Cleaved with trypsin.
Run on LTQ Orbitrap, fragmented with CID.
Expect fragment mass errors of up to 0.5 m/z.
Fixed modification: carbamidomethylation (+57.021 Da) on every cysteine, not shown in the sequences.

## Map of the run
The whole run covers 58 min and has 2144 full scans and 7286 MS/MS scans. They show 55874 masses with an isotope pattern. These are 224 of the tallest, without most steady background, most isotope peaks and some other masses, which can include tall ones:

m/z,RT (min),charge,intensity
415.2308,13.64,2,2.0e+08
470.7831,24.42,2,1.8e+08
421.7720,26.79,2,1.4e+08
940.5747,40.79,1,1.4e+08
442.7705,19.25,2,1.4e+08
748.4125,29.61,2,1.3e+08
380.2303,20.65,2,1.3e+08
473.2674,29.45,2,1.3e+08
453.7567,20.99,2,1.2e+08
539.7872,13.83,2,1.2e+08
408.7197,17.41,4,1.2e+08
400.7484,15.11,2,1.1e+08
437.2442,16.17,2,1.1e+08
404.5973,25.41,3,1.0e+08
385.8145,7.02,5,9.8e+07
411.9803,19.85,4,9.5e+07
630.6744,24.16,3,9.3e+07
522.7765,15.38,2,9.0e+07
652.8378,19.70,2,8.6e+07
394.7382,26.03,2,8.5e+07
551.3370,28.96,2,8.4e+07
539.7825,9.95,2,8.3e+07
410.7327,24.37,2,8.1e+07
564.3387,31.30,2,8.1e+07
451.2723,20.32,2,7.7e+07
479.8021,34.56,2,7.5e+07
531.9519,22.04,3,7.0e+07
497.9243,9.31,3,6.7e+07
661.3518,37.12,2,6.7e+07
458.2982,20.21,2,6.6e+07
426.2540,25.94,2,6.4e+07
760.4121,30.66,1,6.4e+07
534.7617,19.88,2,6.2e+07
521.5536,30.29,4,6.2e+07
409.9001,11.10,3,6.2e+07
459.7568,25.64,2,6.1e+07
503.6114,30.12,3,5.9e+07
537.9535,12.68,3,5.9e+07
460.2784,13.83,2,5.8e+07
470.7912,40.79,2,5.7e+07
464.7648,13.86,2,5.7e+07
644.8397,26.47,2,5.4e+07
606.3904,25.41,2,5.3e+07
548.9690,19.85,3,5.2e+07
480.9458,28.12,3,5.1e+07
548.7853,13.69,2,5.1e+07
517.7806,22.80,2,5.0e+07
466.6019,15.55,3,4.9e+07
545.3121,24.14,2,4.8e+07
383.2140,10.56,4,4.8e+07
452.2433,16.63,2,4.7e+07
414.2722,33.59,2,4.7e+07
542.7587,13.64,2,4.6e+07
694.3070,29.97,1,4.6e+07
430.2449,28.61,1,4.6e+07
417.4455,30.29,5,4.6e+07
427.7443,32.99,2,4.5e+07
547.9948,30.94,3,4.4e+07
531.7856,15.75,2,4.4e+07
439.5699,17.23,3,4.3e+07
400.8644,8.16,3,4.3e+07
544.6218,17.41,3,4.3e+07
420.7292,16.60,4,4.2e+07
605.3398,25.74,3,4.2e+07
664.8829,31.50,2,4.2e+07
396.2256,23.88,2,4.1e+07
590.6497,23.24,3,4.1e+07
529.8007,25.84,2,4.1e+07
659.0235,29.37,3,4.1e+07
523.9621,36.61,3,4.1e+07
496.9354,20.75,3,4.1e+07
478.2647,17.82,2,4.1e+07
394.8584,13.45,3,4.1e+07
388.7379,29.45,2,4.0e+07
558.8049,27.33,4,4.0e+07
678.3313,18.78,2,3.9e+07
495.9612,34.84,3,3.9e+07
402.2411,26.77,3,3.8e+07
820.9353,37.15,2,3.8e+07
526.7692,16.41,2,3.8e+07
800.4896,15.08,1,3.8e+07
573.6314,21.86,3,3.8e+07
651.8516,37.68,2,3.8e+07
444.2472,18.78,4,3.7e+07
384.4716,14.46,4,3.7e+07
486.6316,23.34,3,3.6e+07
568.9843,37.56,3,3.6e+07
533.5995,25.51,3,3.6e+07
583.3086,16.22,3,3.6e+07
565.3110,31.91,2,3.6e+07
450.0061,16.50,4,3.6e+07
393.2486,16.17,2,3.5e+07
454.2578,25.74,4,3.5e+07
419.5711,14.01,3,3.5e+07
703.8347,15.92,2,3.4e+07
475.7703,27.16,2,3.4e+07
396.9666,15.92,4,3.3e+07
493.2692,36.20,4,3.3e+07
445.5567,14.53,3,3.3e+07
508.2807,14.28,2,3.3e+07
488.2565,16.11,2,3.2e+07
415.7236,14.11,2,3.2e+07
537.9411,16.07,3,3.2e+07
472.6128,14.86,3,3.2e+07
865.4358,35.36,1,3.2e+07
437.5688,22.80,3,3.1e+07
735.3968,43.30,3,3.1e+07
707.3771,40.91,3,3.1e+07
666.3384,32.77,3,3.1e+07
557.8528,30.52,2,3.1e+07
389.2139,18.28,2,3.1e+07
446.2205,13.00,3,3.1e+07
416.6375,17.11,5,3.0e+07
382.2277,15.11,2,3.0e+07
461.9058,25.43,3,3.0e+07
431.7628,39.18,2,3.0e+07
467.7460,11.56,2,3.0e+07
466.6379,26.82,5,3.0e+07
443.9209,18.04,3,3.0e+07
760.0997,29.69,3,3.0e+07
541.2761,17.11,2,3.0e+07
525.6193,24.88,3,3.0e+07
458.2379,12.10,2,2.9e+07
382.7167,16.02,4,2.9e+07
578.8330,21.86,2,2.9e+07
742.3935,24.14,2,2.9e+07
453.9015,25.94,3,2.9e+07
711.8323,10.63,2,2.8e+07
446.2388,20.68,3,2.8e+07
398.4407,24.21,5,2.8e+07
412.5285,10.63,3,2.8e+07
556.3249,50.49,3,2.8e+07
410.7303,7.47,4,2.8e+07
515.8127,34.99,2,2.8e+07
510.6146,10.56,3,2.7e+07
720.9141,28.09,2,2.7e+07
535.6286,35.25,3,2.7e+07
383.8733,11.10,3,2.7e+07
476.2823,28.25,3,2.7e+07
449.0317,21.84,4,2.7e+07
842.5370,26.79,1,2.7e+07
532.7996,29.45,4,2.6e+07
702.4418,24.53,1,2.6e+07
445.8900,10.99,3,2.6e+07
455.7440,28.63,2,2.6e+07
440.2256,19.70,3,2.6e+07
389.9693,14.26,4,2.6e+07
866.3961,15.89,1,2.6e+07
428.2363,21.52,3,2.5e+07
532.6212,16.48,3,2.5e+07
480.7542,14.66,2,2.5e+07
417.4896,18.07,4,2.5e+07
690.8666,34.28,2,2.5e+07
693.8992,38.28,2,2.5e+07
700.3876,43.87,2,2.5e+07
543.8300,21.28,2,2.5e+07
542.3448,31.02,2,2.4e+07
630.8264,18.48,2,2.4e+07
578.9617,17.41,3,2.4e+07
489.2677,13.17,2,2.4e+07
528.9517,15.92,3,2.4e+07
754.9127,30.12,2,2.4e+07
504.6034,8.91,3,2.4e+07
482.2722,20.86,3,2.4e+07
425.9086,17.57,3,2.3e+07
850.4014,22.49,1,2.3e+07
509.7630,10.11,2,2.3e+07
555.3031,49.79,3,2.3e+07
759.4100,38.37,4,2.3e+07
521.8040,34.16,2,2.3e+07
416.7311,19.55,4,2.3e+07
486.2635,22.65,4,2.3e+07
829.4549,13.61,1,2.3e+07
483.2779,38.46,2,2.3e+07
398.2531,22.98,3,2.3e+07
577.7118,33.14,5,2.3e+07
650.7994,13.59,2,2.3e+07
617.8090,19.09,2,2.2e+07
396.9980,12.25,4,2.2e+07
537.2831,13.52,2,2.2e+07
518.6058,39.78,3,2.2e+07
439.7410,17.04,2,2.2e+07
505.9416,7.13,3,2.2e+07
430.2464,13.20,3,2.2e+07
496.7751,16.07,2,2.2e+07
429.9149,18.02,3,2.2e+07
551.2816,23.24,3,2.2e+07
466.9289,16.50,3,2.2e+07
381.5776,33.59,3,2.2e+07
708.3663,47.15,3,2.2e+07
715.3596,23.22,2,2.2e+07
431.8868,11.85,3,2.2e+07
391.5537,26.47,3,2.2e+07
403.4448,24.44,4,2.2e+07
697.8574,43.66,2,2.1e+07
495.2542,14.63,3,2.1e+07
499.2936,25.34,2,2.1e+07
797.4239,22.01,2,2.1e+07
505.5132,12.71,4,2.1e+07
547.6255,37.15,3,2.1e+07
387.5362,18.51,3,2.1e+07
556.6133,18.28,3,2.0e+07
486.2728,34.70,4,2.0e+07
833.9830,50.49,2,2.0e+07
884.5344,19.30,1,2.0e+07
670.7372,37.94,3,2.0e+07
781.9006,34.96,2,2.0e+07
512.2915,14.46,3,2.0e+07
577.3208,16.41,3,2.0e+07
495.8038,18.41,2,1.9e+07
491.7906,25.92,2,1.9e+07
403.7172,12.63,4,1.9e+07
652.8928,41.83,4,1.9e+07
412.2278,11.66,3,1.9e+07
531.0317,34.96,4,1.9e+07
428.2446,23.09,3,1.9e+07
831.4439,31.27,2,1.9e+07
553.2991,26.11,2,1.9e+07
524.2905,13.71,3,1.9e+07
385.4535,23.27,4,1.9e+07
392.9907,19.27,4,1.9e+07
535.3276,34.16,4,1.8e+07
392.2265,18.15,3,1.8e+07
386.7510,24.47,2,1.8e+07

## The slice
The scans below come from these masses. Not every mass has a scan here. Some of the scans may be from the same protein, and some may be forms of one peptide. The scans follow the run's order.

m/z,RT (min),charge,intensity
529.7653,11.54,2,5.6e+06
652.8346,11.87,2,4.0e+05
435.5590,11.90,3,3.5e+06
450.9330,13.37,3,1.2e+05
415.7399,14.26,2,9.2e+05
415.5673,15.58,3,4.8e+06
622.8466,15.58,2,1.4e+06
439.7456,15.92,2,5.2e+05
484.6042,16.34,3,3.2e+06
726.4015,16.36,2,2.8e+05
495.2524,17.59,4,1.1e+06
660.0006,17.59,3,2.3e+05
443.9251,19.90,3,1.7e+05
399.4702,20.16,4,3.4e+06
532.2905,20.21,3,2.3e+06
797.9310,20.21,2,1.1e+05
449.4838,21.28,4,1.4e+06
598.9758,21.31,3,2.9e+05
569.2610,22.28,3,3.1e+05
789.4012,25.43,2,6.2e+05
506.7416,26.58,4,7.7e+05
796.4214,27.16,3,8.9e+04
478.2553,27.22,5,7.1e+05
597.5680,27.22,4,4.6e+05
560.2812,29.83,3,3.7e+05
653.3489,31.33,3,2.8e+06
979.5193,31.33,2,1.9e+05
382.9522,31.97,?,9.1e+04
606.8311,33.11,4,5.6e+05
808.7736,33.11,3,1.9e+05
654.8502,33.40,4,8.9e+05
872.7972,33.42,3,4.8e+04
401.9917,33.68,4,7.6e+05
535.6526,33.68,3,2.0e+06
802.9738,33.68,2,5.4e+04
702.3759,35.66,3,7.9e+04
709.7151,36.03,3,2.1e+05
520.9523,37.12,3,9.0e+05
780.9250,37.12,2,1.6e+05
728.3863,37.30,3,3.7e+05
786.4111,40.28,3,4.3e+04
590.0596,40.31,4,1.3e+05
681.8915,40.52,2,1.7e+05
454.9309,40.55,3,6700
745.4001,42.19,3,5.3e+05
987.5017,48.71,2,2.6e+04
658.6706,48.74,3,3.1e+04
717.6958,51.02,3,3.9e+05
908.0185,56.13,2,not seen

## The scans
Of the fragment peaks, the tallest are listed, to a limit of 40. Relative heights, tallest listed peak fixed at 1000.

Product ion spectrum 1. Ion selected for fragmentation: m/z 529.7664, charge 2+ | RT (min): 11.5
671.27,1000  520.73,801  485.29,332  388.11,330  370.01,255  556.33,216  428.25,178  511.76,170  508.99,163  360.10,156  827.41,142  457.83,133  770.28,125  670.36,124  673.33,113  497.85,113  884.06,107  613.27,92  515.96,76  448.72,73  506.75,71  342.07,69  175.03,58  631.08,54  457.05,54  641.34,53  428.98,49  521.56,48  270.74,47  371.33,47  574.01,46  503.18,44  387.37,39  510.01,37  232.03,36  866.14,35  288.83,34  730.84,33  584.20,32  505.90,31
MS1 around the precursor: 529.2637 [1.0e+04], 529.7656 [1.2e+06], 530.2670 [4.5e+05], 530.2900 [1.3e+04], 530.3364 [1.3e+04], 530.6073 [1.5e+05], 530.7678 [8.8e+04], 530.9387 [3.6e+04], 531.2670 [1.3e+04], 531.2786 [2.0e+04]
Matched peaks: 175.03 [y1 +R] | 503.18 [y4 +QSL] | 671.27 [y6 +PA] | 388.11 [b4] | 485.29 [b5 +P] | 370.01 [b4-H2O] | 360.10 [a4] | 556.33 [b6 or y5-H2O] | 520.73 [precursor-H2O²⁺]
Candidate peptides:
1. ENGSPAQSLR: 40%
2. anything else: 60%

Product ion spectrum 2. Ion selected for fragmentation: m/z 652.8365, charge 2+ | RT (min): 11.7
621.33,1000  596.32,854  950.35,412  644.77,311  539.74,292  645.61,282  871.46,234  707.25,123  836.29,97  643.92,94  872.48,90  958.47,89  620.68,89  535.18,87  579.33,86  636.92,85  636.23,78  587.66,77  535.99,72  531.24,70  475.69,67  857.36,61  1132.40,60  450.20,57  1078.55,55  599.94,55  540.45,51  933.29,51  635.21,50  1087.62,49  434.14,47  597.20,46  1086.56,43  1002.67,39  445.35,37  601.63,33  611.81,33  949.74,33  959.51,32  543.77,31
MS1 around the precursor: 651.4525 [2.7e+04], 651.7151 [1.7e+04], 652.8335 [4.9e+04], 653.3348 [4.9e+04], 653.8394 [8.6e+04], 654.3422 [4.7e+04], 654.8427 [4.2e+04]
Matched peaks: 445.35 [y4] | 871.46 [y8] | 958.47 [y9 +S] | 1086.56 [y10 +Q] | 543.77 [y10²⁺] | 434.14 [b4] | 531.24 [b5 +P] | 540.45 [y5-H2O] | 643.92 [precursor-H2O²⁺] | 644.77 [precursor-NH3²⁺] | 872.48 [y8 M+1] | 959.51 [y9 M+1]
Candidate peptides:
1. AM(+15.99)QSPESIAAKR: 90%

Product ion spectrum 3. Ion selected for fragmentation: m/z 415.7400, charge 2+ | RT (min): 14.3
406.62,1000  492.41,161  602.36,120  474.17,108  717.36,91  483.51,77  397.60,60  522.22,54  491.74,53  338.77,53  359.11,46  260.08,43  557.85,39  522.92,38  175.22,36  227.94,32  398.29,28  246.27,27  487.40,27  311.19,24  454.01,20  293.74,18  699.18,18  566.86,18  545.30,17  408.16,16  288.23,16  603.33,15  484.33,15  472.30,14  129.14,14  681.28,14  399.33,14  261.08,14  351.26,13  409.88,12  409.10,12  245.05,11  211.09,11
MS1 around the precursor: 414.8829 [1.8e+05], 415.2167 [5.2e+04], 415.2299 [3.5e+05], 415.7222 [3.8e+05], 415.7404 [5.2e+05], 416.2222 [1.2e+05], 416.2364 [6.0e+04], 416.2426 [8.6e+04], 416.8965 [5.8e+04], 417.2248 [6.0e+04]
Matched peaks: 175.22 [y1 +R] | 246.27 [y2 +A] | 359.11 [y3 +I] | 474.17 [y4 +D] | 406.62 [precursor-H2O²⁺]
Candidate peptides:
1. KVEDIAR: 90%

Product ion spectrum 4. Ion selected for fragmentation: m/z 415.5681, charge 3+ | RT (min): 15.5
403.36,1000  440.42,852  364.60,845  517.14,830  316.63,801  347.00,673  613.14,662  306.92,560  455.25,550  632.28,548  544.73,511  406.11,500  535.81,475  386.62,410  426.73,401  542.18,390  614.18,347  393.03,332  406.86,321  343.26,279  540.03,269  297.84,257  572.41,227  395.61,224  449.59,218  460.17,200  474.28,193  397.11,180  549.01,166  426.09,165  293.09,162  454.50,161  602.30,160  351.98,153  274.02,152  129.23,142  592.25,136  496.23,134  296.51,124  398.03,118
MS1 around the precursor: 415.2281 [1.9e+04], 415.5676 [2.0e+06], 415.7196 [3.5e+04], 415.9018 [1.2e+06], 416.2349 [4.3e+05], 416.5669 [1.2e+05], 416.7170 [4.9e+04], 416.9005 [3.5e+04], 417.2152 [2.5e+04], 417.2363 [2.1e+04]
Matched peaks: 347.00 [y3 +KAE] | 460.17 [y4 +L] | 517.14 [y5 +G] | 632.28 [y6 +D] | 316.63 [y6²⁺] | 351.98 [y7²⁺ +A] | 395.61 [y8²⁺ +S] | 544.73 [y11²⁺ +KAV] | 455.25 [b5] | 542.18 [b6 +S] | 613.14 [b7 +A] | 306.92 [b7²⁺] | 364.60 [b8²⁺ +D] | 393.03 [b9²⁺ +G] | 449.59 [b10²⁺ +L] | 614.18 [b7 M+1]
Candidate peptides:
1. GVKAVSADGLKAE: 99%

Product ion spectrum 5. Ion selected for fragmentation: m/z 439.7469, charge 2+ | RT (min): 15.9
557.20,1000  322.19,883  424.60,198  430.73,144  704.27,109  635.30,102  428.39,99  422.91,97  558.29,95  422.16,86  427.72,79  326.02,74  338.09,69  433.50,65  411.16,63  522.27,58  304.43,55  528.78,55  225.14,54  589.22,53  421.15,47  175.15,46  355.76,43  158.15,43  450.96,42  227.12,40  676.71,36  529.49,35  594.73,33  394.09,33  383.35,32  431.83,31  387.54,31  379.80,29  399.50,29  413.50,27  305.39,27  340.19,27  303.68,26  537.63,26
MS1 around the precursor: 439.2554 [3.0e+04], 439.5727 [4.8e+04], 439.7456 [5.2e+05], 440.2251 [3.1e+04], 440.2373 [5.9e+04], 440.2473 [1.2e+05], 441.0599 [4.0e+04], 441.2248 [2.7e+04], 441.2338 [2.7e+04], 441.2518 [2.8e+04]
Matched peaks: 175.15 [y1 +R] | 322.19 [y2 +F] | 522.27 [y4 +AE] | 635.30 [y5 +L] | 428.39 [b4] | 557.20 [b5 +E] | 704.27 [b6 +F] | 158.15 [y1-NH3] | 227.12 [b2-NH3] | 340.19 [b3-NH3] | 411.16 [b4-NH3] | 430.73 [precursor-H2O²⁺] | 558.29 [b5 M+1]
Candidate peptides:
1. SRLAEFR: 99%

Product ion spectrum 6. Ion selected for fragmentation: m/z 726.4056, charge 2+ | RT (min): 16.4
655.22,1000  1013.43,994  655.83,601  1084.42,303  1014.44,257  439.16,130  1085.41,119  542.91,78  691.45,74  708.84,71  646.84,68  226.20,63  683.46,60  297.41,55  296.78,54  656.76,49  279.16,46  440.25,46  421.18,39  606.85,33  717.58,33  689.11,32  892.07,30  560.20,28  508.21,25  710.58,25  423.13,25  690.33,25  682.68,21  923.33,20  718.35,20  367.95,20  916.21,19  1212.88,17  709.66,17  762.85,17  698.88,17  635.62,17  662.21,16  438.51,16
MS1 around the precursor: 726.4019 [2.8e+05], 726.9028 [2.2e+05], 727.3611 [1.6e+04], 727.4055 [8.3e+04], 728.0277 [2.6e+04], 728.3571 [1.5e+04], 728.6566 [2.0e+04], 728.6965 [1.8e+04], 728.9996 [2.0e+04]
Matched peaks: 560.20 [y5] | 689.11 [y6 +E] | 1013.43 [y9 +PIN] | 1084.42 [y10 +A] | 542.91 [y10²⁺] | 606.85 [y11²⁺ +K] | 655.22 [y12²⁺ +P] | 439.16 [b5] | 421.18 [b5-H2O] | 508.21 [a6] | 440.25 [b5 M+1] | 1014.44 [y9 M+1] | 1085.41 [y10 M+1]
Candidate peptides:
1. AAPKAPINENISAR: 99%

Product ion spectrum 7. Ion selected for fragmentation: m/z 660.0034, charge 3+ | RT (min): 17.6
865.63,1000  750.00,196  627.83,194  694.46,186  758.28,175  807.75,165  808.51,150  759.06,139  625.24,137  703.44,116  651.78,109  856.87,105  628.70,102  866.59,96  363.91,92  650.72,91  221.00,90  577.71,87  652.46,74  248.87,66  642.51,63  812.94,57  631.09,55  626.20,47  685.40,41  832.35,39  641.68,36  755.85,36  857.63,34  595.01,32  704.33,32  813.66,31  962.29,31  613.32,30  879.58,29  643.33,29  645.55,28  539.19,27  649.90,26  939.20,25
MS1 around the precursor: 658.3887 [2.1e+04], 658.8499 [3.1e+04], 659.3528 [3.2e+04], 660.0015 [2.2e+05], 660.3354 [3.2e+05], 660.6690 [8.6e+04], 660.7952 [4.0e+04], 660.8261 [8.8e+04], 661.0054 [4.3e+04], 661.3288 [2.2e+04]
Matched peaks: 807.75 [y14²⁺] | 539.19 [y14³⁺] | 865.63 [y15²⁺ +D] | 577.71 [y15³⁺] | 939.20 [y16²⁺ +F] | 363.91 [b3 +TFD] | 832.35 [b7] | 595.01 [b10²⁺ +RSI] | 652.46 [b11²⁺ +D] | 221.00 [a2]
Candidate peptides:
1. TFDPENQRSIDKVDSVK: 99%

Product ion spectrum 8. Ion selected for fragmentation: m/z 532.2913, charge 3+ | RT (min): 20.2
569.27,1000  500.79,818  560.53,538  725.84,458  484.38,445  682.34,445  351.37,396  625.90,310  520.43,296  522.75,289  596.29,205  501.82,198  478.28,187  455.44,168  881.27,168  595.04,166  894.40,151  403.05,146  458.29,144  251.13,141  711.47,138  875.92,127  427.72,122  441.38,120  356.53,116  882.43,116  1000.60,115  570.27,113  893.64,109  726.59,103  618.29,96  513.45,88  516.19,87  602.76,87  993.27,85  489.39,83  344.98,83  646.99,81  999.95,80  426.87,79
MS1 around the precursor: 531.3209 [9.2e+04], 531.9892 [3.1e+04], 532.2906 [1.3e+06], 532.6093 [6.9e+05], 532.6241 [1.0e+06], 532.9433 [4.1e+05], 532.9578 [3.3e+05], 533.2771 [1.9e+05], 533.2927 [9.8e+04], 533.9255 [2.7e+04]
Matched peaks: 403.05 [y3 +VER] | 351.37 [y6²⁺ +VAK] | 1000.60 [y9 +PSD] | 500.79 [y9²⁺] | 569.27 [y10²⁺ +H] | 625.90 [y11²⁺ +L] | 682.34 [y12²⁺ +L] | 455.44 [y12³⁺] | 725.84 [y13²⁺ +S] | 484.38 [y13³⁺] | 344.98 [b4] | 458.29 [b5 +L] | 595.04 [b6 +H] | 894.40 [b9 +PSD] | 993.27 [b10 +V]
Candidate peptides:
1. GSSLLHPSDVAKVER: 99%

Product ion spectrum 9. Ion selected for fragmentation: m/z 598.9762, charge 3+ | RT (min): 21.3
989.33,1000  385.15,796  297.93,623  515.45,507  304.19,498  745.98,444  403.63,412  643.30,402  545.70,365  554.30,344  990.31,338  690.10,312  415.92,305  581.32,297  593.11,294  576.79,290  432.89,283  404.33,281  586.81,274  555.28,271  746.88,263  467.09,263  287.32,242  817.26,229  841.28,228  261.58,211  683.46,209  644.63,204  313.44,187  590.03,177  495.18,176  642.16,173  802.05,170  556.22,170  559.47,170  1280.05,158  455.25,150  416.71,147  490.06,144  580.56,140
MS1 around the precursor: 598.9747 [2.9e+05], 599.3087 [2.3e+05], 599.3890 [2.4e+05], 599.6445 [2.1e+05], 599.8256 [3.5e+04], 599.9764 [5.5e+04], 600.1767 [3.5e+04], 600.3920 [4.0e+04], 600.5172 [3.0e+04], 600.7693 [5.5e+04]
Matched peaks: 415.92 [y3 +KLR] | 515.45 [y4 +V] | 643.30 [y5 +Q] | 403.63 [y6²⁺ +Y] | 490.06 [y8²⁺ +GD] | 554.30 [y9²⁺ +E] | 304.19 [b2 +FR] | 817.26 [b7] | 989.33 [b9 +GD] | 495.18 [b9²⁺] | 576.79 [b10²⁺ +Y] | 690.10 [b12²⁺ +QV] | 802.05 [b14-H2O²⁺] | 593.11 [precursor-H2O³⁺] | 990.31 [b9 M+1]
Candidate peptides:
1. FRPGTEEGDYQVKLR: 99%

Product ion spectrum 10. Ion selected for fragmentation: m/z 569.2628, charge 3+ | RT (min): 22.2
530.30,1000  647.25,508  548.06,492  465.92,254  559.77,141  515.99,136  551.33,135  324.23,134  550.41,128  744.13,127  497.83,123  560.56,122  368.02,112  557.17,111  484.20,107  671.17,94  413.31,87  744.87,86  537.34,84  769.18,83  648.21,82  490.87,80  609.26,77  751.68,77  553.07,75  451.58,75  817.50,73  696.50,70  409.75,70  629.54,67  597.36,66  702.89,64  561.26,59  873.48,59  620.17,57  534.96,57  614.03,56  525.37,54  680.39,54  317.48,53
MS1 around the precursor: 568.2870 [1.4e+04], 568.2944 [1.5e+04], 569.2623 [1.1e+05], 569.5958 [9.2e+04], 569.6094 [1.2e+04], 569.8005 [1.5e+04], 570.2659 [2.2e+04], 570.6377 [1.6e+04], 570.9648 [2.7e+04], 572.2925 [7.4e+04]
Matched peaks: 550.41 [y4] | 647.25 [y5 +P] | 324.23 [y5²⁺] | 680.39 [y11²⁺] | 817.50 [b7] | 465.92 [b8²⁺ +I] | 530.30 [b9²⁺ +E] | 648.21 [y5 M+1]
Candidate peptides:
1. M(+15.99)AQEHGM(+15.99)IEPFVER: 90%

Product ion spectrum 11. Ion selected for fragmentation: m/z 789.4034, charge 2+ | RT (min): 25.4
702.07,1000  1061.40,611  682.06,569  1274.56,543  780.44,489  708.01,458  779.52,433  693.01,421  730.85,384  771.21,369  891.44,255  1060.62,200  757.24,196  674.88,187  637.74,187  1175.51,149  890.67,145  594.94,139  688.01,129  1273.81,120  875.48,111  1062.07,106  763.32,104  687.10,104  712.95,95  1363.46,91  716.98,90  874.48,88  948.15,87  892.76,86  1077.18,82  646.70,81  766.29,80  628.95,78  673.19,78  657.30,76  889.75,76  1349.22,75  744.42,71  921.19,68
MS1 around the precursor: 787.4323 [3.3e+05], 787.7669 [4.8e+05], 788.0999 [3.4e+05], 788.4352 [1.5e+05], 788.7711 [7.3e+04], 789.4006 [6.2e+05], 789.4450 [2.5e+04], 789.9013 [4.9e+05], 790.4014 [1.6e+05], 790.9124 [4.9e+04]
Matched peaks: 687.10 [y7] | 921.19 [y9 +SM(+15.99)] | 646.70 [y13²⁺] | 1363.46 [y14 +A] | 682.06 [y14²⁺] | 657.30 [b7] | 744.42 [b8 +S] | 891.44 [b9 +M(+15.99)] | 948.15 [b10 +G] | 1061.40 [b11 +L] | 1175.51 [b12 +N] | 1274.56 [b13 +V] | 730.85 [b15²⁺ +EG] | 673.19 [y14-H2O²⁺] | 874.48 [b9-NH3] | 637.74 [b13²⁺ or y13-H2O²⁺] | 780.44 [precursor-H2O²⁺]
Candidate peptides:
1. TIAGSARSM(+15.99)GLNVEGV: 99%

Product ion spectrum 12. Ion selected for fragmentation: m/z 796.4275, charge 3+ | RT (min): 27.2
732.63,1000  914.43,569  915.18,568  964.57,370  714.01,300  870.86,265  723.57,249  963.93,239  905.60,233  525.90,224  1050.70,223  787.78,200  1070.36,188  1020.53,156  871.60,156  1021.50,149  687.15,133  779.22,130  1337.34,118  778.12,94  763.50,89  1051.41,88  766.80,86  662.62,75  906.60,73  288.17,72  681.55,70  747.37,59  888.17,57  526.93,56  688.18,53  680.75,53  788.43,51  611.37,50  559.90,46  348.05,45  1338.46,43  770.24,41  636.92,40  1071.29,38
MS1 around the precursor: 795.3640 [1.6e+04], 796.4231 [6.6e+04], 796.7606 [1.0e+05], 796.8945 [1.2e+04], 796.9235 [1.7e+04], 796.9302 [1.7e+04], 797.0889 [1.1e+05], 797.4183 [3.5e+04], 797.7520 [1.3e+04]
Matched peaks: 288.17 [y2 +IR] | 525.90 [y8²⁺] | 870.86 [y14²⁺] | 914.43 [y15²⁺ +S] | 963.93 [y16²⁺ +V] | 1020.53 [y17²⁺ +L] | 680.75 [y17³⁺] | 1070.36 [y18²⁺ +V] | 714.01 [y18³⁺] | 348.05 [b3 +FTV] | 905.60 [y15-H2O²⁺] | 732.63 [b19-H2O³⁺] | 1050.70 [b18²⁺ or y8]
Candidate peptides:
1. FTVLVSPHVNKDARDQYEIR: 90%

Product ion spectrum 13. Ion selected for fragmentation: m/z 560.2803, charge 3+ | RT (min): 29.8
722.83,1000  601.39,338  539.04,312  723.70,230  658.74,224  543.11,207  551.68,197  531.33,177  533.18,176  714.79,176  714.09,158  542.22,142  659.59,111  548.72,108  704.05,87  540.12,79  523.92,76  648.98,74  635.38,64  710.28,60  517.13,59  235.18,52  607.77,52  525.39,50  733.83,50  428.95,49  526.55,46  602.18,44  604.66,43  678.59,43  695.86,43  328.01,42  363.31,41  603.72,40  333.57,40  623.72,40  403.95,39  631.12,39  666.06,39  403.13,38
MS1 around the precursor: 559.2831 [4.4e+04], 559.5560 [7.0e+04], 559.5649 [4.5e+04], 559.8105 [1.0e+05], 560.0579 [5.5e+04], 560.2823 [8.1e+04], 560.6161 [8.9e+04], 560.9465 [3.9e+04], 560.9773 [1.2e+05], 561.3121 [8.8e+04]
Matched peaks: 601.39 [y10²⁺] | 658.74 [y11²⁺ +D] | 722.83 [y12²⁺ +Q] | 531.33 [y13³⁺ +M(+15.99)] | 235.18 [b2 +SM(+15.99)] | 714.09 [y12-H2O²⁺]
Candidate peptides:
1. SM(+15.99)QDPLADM(+15.99)LTRIR: 90%

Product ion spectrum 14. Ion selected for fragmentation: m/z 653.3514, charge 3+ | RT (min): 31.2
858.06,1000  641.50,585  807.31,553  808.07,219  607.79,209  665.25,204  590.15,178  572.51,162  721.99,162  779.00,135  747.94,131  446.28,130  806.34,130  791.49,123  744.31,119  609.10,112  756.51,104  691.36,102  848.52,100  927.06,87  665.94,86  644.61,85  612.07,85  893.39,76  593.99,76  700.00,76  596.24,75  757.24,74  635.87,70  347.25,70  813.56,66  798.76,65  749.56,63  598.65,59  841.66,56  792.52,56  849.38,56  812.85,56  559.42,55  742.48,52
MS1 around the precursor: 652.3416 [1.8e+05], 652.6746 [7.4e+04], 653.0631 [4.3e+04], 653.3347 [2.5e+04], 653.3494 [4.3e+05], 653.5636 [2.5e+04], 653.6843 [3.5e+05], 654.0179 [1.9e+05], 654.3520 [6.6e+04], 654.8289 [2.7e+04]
Matched peaks: 347.25 [y3 +ATR] | 446.28 [y4 +V] | 559.42 [y5 +L] | 665.25 [y13²⁺] | 721.99 [y14²⁺ +I] | 779.00 [y15²⁺ +N] | 807.31 [y16²⁺ +G] | 858.06 [y17²⁺ +T] | 893.39 [y18²⁺ +A] | 596.24 [y18³⁺] | 806.34 [b17²⁺] | 691.36 [b15-H2O²⁺] | 747.94 [b16-H2O²⁺] | 572.51 [y11²⁺ or y17³⁺] | 607.79 [b13²⁺ or y12²⁺] | 744.31 [b8 or y7]
Candidate peptides:
1. DGATGNIDAATKVGQLVATR: 99%

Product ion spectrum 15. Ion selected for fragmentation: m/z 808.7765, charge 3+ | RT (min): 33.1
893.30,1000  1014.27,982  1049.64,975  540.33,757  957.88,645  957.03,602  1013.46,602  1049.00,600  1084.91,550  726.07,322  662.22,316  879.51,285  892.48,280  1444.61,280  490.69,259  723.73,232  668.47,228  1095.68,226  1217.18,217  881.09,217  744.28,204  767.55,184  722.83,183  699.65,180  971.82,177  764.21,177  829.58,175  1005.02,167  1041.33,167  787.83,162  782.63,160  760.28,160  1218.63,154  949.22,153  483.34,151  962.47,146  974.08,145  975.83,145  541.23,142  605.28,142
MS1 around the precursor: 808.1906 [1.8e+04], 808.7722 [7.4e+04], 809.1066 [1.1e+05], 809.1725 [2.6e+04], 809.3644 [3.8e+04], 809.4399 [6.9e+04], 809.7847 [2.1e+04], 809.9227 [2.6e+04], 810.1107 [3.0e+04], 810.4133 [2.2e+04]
Matched peaks: 483.34 [y5] | 540.33 [y6 +G] | 668.47 [y7 +K] | 767.55 [y8 +V] | 1095.68 [y11 +DVN] | 605.28 [y12²⁺ +L] | 662.22 [y13²⁺ +N] | 726.07 [y14²⁺ +K] | 782.63 [y15²⁺ +L] | 892.48 [y17²⁺ +YG] | 957.03 [y18²⁺ +E] | 1013.46 [y19²⁺ +L] | 1084.91 [y21²⁺ +AA] | 723.73 [y21³⁺] | 722.83 [b14²⁺] | 829.58 [b16²⁺ +VN] | 971.82 [b19²⁺ +VKG] | 1049.00 [y20²⁺ or b21²⁺] | 541.23 [y6 M+1]
Candidate peptides:
1. AGQAALEYGLKNLDVNVKGPGPGR: 99%

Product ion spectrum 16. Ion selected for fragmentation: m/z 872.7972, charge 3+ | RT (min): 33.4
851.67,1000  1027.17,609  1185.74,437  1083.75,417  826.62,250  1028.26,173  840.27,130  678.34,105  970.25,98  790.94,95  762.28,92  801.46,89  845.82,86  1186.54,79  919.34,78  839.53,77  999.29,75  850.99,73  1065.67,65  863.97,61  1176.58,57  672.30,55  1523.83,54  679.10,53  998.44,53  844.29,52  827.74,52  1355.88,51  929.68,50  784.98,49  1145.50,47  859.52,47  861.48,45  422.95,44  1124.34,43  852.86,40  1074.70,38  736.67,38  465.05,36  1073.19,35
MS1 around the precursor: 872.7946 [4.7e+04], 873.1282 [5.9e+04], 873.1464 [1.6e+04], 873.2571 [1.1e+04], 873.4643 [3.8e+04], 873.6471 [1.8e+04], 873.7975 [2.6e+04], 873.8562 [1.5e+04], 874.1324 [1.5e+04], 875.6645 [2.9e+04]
Matched peaks: 672.30 [y6] | 801.46 [y7 +E] | 929.68 [y8 +K] | 1145.50 [y10 +TD] | 1355.88 [y12 +PI] | 1523.83 [y14 +PA] | 762.28 [y14²⁺] | 826.62 [y15²⁺ +K] | 970.25 [y18²⁺ +TAD] | 998.44 [y19²⁺ +G] | 1027.17 [y20²⁺ +G] | 1083.75 [y21²⁺ +I] | 1185.74 [y23²⁺ +GF] | 790.94 [y23³⁺] | 840.27 [y24³⁺ +M(+15.99)] | 736.67 [b15²⁺] | 844.29 [b17²⁺ +TD] | 1073.19 [b21²⁺] | 1074.70 [y21-H2O²⁺] | 1176.58 [y23-H2O²⁺] | 678.34 [b7 or y12²⁺]
Candidate peptides:
1. VM(+15.99)GFIGGTADKPAPITDKEAEAILR: 99%

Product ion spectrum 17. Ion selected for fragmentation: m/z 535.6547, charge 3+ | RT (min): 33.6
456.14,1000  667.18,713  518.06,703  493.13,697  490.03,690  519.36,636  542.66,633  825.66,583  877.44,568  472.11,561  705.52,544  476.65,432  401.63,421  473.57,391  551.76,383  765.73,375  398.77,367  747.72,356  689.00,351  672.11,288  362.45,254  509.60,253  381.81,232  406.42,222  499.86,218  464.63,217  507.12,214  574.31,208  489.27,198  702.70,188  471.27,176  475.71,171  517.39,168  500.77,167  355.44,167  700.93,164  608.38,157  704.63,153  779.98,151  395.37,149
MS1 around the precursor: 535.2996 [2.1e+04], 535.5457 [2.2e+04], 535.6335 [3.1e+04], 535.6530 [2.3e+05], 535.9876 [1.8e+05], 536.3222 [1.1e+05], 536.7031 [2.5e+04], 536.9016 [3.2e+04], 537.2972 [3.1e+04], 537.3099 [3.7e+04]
Matched peaks: 362.45 [y3 +SKK] | 825.66 [b8]
Candidate peptides:
1. KVGEALNLLAFSSKK: 90%

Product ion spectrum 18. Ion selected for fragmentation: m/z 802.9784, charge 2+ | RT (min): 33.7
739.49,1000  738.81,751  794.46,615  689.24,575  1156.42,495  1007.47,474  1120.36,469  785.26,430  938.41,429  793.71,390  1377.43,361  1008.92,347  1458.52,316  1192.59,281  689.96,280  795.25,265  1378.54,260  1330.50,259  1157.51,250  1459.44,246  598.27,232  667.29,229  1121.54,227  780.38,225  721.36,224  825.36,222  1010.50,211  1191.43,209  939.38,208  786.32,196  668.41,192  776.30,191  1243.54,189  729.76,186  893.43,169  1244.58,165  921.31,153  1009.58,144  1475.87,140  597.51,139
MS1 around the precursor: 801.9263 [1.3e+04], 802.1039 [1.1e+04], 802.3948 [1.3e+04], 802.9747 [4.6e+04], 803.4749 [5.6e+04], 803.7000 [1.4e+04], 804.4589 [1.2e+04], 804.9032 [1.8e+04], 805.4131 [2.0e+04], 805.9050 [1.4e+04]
Matched peaks: 667.29 [y6] | 780.38 [y7 +L] | 893.43 [y8 +L] | 1007.47 [y9 +N] | 1120.36 [y10 +L] | 1191.43 [y11 +A] | 1377.43 [y13 +GE] | 689.24 [y13²⁺] | 738.81 [y14²⁺ +V] | 598.27 [b6] | 825.36 [b8 +NL] | 938.41 [b9 +L] | 1009.58 [b10 +A] | 1156.42 [b11 +F] | 1243.54 [b12 +S] | 1330.50 [b13 +S] | 1458.52 [b14 +K] | 921.31 [b9-NH3] | 729.76 [b14²⁺ or y14-H2O²⁺] | 793.71 [precursor-H2O²⁺] | 939.38 [b9 M+1] | 1121.54 [y10 M+1] | 1157.51 [b11 M+1] | 1244.58 [b12 M+1] | 1378.54 [y13 M+1] | 1459.44 [b14 M+1]
Candidate peptides:
1. KVGEALNLLAFSSKK: 99%

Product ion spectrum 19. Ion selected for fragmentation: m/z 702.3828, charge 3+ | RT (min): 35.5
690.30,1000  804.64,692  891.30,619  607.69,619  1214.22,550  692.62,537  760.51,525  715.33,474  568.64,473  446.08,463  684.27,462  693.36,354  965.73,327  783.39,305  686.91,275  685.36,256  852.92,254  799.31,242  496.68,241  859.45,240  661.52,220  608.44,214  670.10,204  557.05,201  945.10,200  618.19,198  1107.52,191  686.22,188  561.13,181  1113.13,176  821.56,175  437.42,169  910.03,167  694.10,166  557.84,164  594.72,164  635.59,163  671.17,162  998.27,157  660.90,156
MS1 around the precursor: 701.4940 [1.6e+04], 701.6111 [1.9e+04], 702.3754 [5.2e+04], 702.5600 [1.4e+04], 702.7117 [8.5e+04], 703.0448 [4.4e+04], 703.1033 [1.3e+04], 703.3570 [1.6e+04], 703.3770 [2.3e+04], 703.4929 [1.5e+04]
Matched peaks: 693.36 [y6] | 891.30 [y8 +PT] | 446.08 [y8²⁺] | 496.68 [y9²⁺ +T] | 1107.52 [y10 +D] | 715.33 [b6] | 557.05 [b10²⁺] | 607.69 [b11²⁺ +T] | 965.73 [b18²⁺] | 594.72 [y11-H2O²⁺] | 686.91 [y13-H2O²⁺]
Candidate peptides:
1. KVLNIFPSVDTPTCATSVR: 80%
2. anything else: 20%

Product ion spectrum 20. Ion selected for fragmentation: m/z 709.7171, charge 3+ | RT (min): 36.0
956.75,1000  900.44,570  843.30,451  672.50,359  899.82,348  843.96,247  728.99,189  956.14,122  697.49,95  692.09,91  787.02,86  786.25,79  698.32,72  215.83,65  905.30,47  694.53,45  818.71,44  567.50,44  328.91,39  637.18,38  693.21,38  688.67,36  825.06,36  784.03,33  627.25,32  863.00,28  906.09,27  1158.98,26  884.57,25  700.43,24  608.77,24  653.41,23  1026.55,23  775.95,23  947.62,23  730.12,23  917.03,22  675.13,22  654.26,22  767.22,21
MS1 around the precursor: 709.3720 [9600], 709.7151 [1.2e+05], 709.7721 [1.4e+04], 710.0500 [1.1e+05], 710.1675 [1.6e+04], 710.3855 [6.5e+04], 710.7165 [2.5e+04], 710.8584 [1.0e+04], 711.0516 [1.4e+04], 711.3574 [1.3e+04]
Matched peaks: 672.50 [y11²⁺] | 728.99 [y12²⁺ +L] | 786.25 [y13²⁺ +D] | 843.30 [y14²⁺ +N] | 900.44 [y15²⁺ +I] | 956.75 [y16²⁺ +I] | 215.83 [b2 +SQ] | 328.91 [b3 +I] | 784.03 [b7] | 767.22 [b7-NH3]
Candidate peptides:
1. SQIINDLPLGRNM(+15.99)EELIR: 90%

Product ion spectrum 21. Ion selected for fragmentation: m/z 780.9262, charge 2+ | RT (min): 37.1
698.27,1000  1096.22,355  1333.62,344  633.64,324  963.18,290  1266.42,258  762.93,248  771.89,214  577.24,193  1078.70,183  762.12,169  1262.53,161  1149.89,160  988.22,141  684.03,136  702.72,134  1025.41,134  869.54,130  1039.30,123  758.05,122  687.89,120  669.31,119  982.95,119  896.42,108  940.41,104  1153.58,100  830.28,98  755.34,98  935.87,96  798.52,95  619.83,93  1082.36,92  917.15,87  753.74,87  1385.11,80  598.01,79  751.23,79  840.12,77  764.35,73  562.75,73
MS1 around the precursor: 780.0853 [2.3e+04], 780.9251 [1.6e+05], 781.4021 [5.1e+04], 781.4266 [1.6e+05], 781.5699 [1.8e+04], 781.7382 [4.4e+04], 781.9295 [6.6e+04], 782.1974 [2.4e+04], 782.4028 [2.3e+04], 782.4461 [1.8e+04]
Matched peaks: 963.18 [y9] | 1262.53 [y12 +LAD] | 1333.62 [y13 +A] | 598.01 [b6] | 669.31 [b7 +A] | 896.42 [b9 +AR] | 1025.41 [b10 +E] | 1096.22 [b11 +A] | 1153.58 [b12 +G] | 577.24 [b12²⁺] | 1266.42 [b13 +L] | 633.64 [b13²⁺] | 698.27 [b14²⁺ +E] | 771.89 [precursor-H2O²⁺]
Candidate peptides:
1. VKALADAAREAGLEF: 99%

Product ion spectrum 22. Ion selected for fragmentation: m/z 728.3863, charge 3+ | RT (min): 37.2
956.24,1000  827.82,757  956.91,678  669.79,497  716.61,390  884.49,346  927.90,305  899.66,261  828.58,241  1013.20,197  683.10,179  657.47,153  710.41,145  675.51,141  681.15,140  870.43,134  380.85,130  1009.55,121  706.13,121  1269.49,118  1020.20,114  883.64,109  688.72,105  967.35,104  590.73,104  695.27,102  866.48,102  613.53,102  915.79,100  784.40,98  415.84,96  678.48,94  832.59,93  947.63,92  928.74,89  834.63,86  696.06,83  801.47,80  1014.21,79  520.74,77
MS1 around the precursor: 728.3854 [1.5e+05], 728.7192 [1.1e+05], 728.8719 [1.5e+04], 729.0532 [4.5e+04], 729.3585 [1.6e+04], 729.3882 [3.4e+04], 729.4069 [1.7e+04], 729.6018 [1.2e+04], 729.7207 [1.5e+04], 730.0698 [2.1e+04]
Matched peaks: 967.35 [y8] | 590.73 [y10²⁺ +VL] | 669.79 [y12²⁺ +TG] | 784.40 [y14²⁺ +TE] | 827.82 [y15²⁺ +S] | 884.49 [y16²⁺ +I] | 927.90 [y17²⁺ +S] | 956.24 [y18²⁺ +G] | 1013.20 [y19²⁺ +I] | 947.63 [b10 or y18-H2O²⁺]
Candidate peptides:
1. TGIGSISTETGVLREAPYGFK: 99%

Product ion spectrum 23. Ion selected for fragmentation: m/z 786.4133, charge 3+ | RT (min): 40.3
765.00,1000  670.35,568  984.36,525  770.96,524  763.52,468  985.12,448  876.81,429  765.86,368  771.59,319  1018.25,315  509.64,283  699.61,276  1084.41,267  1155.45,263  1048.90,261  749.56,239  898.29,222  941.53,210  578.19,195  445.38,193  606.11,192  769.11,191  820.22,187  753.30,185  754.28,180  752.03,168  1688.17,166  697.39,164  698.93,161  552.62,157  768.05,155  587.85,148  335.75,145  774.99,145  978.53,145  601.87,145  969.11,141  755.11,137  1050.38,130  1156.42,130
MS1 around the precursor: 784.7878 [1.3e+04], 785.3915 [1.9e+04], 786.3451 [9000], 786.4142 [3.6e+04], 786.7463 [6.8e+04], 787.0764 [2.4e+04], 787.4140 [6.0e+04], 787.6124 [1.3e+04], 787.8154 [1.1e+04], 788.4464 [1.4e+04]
Matched peaks: 335.75 [y7²⁺] | 898.29 [y9 +DI] | 1084.41 [y11 +S(+27.99)A] | 1155.45 [y12 +A] | 763.52 [y16²⁺] | 820.22 [y17²⁺ +I] | 876.81 [y18²⁺ +L] | 984.36 [y20²⁺ +SE] | 1048.90 [y21²⁺ +K] | 699.61 [y21³⁺] | 606.11 [b5] | 1018.25 [b9] | 509.64 [b9²⁺] | 601.87 [b11²⁺ +IA] | 578.19 [y12²⁺ or a5] | 670.35 [y7 or y14²⁺] | 1156.42 [y12 M+1]
Candidate peptides:
1. M(+15.99)NKSELIDAIAAS(+27.99)ADIPKAAAGR: 85%
2. anything else: 15%

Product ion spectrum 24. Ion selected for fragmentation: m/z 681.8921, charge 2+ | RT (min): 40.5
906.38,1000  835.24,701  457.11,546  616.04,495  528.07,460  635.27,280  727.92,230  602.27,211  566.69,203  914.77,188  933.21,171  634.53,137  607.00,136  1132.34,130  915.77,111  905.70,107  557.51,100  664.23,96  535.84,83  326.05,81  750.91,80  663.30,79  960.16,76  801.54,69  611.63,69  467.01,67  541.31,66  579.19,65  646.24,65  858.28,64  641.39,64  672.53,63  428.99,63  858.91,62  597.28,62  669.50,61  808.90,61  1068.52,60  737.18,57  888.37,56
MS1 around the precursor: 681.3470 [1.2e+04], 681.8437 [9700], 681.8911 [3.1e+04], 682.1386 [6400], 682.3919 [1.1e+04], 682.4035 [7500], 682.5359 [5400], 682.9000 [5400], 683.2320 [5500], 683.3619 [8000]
Matched peaks: 457.11 [y4] | 528.07 [y5 +A] | 727.92 [y7 +SL] | 1068.52 [y10 +KIV] | 535.84 [b4] | 635.27 [b5 +V] | 835.24 [b7 +SL] | 906.38 [b8 +A] | 1132.34 [b10 +PE] | 566.69 [b10²⁺] | 616.04 [b11²⁺ +V] | 888.37 [b8-H2O] | 607.00 [a5]
Candidate peptides:
1. FM(+15.99)KIVSLAPEVL: 99%

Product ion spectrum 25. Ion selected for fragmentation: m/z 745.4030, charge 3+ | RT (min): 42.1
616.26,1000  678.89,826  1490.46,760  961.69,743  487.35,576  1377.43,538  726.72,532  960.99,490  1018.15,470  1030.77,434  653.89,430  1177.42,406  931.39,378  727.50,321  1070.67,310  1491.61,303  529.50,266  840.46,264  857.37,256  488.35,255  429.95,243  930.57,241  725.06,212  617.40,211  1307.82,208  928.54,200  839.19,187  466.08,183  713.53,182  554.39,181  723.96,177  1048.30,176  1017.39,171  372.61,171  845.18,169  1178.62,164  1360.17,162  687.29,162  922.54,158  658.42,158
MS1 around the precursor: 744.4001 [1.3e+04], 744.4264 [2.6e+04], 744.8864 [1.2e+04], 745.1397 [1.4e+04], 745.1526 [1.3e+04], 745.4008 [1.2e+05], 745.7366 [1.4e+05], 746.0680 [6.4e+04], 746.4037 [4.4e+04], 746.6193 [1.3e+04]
Matched peaks: 487.35 [y4] | 616.26 [y5 +E] | 372.61 [y6²⁺ +K] | 857.37 [y7 +I] | 928.54 [y8 +A] | 529.50 [y9²⁺ +E] | 429.95 [y11³⁺ +TE] | 960.99 [y16²⁺] | 1017.39 [y17²⁺ +I] | 678.89 [y17³⁺] | 1048.30 [b9] | 1177.42 [b10 +E] | 653.89 [b11²⁺ +E] | 1377.43 [b12 +A] | 1490.46 [b13 +I] | 931.39 [b16²⁺ +KEL] | 1030.77 [b18²⁺ +QA] | 687.29 [b18³⁺] | 840.46 [y7-NH3] | 839.19 [y14²⁺ or y7-H2O] | 488.35 [y4 M+1] | 617.40 [y5 M+1] | 1491.61 [b13 M+1]
Candidate peptides:
1. SLINEYRATEEAIKELQAR: 99%

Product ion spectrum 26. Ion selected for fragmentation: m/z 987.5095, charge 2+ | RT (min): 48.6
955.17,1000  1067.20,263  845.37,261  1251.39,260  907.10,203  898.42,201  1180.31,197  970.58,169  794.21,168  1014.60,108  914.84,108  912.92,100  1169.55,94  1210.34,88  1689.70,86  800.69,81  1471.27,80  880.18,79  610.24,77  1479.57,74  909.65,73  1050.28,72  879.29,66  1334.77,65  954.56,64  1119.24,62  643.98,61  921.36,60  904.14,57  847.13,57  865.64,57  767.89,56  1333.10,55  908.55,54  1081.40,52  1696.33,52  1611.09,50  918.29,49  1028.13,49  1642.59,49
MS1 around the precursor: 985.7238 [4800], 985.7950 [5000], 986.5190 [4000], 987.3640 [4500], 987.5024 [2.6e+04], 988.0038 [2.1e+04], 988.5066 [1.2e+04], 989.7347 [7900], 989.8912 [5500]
Matched peaks: 904.14 [y9] | 1067.20 [y10 +Y] | 1180.31 [y11 +I] | 1251.39 [y12 +A] | 1689.70 [y16] | 845.37 [y16²⁺] | 610.24 [b7] | 794.21 [b9 +IA] | 907.10 [b10 +I] | 1471.27 [b15] | 1642.59 [b17 +GN] | 643.98 [y7-NH3] | 1050.28 [y10-NH3] | 879.29 [a10]
Candidate peptides:
1. GGGIPDLIAIYQDASGNAKN: 90%

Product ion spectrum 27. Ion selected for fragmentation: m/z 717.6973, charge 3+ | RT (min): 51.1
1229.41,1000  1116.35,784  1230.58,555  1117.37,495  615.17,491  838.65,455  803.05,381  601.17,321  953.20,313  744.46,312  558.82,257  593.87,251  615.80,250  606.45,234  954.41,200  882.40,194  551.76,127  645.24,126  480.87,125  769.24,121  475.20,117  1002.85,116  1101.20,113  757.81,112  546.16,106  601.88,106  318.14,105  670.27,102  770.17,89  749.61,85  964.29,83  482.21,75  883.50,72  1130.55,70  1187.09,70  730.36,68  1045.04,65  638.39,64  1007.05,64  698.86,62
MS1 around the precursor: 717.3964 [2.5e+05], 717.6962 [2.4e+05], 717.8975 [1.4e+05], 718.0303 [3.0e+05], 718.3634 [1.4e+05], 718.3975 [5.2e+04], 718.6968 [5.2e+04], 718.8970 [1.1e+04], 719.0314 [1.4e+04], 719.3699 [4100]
Matched peaks: -
Candidate peptides: unassigned

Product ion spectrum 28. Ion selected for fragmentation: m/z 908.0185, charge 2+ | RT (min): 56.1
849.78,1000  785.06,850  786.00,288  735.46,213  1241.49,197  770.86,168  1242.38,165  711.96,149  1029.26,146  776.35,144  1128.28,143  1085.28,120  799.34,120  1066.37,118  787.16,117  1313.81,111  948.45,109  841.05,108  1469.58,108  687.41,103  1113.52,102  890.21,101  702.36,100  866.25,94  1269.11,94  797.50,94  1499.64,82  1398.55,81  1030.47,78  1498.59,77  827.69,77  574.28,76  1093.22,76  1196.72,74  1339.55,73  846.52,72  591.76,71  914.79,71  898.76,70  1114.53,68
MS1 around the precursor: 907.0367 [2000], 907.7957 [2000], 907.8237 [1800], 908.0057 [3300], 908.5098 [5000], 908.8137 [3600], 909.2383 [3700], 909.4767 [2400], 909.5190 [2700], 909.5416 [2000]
Matched peaks: 702.36 [y6] | 1029.26 [y9 +DVL] | 1128.28 [y10 +V] | 1241.49 [y11 +L] | 1498.59 [y13 +WA] | 574.28 [b5] | 687.41 [b6 +L] | 1113.52 [b10] | 1398.55 [b12 +ER] | 1469.58 [b13 +A] | 735.46 [b13²⁺] | 785.06 [b14²⁺ +V] | 849.78 [b15²⁺ +E] | 898.76 [precursor-H2O²⁺] | 1114.53 [b10 M+1] | 1499.64 [y13 M+1]
Candidate peptides:
1. TKSWALVDVLERAVEV: 90%

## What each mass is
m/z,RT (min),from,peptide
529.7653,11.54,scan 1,ENGSPAQSLR (only a guess)
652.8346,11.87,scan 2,AM(+15.99)QSPESIAAKR
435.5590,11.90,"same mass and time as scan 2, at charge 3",AM(+15.99)QSPESIAAKR
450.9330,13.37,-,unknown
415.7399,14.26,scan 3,KVEDIAR
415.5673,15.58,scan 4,GVKAVSADGLKAE
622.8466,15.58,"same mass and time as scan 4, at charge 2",GVKAVSADGLKAE
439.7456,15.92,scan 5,SRLAEFR
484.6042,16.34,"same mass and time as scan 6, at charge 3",AAPKAPINENISAR
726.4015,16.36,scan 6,AAPKAPINENISAR
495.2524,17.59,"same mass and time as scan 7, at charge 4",TFDPENQRSIDKVDSVK
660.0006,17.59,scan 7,TFDPENQRSIDKVDSVK
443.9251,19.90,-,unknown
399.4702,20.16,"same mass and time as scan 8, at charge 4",GSSLLHPSDVAKVER
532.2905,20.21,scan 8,GSSLLHPSDVAKVER
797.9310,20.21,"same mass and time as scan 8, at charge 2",GSSLLHPSDVAKVER
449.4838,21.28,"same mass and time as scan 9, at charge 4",FRPGTEEGDYQVKLR
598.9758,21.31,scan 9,FRPGTEEGDYQVKLR
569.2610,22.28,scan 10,M(+15.99)AQEHGM(+15.99)IEPFVER
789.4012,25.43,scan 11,TIAGSARSM(+15.99)GLNVEGV
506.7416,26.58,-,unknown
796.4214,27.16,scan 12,FTVLVSPHVNKDARDQYEIR
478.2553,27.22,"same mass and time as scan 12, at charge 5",FTVLVSPHVNKDARDQYEIR
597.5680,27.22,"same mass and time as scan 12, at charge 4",FTVLVSPHVNKDARDQYEIR
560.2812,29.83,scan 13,SM(+15.99)QDPLADM(+15.99)LTRIR
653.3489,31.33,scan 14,DGATGNIDAATKVGQLVATR
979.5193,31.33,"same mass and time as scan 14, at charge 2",DGATGNIDAATKVGQLVATR
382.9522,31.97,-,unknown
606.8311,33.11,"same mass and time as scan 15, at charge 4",AGQAALEYGLKNLDVNVKGPGPGR
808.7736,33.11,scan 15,AGQAALEYGLKNLDVNVKGPGPGR
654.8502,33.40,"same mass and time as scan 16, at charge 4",VM(+15.99)GFIGGTADKPAPITDKEAEAILR
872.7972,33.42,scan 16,VM(+15.99)GFIGGTADKPAPITDKEAEAILR
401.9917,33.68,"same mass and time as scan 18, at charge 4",KVGEALNLLAFSSKK
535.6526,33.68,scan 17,KVGEALNLLAFSSKK
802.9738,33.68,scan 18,KVGEALNLLAFSSKK
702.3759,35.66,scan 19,KVLNIFPSVDTPTCATSVR (uncertain)
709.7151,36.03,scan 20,SQIINDLPLGRNM(+15.99)EELIR
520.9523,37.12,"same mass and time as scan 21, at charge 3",VKALADAAREAGLEF
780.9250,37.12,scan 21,VKALADAAREAGLEF
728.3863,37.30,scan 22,TGIGSISTETGVLREAPYGFK
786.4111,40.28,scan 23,M(+15.99)NKSELIDAIAAS(+27.99)ADIPKAAAGR
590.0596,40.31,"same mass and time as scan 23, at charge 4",M(+15.99)NKSELIDAIAAS(+27.99)ADIPKAAAGR
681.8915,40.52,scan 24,FM(+15.99)KIVSLAPEVL
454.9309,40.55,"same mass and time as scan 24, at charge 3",FM(+15.99)KIVSLAPEVL
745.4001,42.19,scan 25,SLINEYRATEEAIKELQAR
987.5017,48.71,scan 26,GGGIPDLIAIYQDASGNAKN
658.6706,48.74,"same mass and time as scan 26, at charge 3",GGGIPDLIAIYQDASGNAKN
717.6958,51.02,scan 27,unknown
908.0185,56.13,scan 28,TKSWALVDVLERAVEV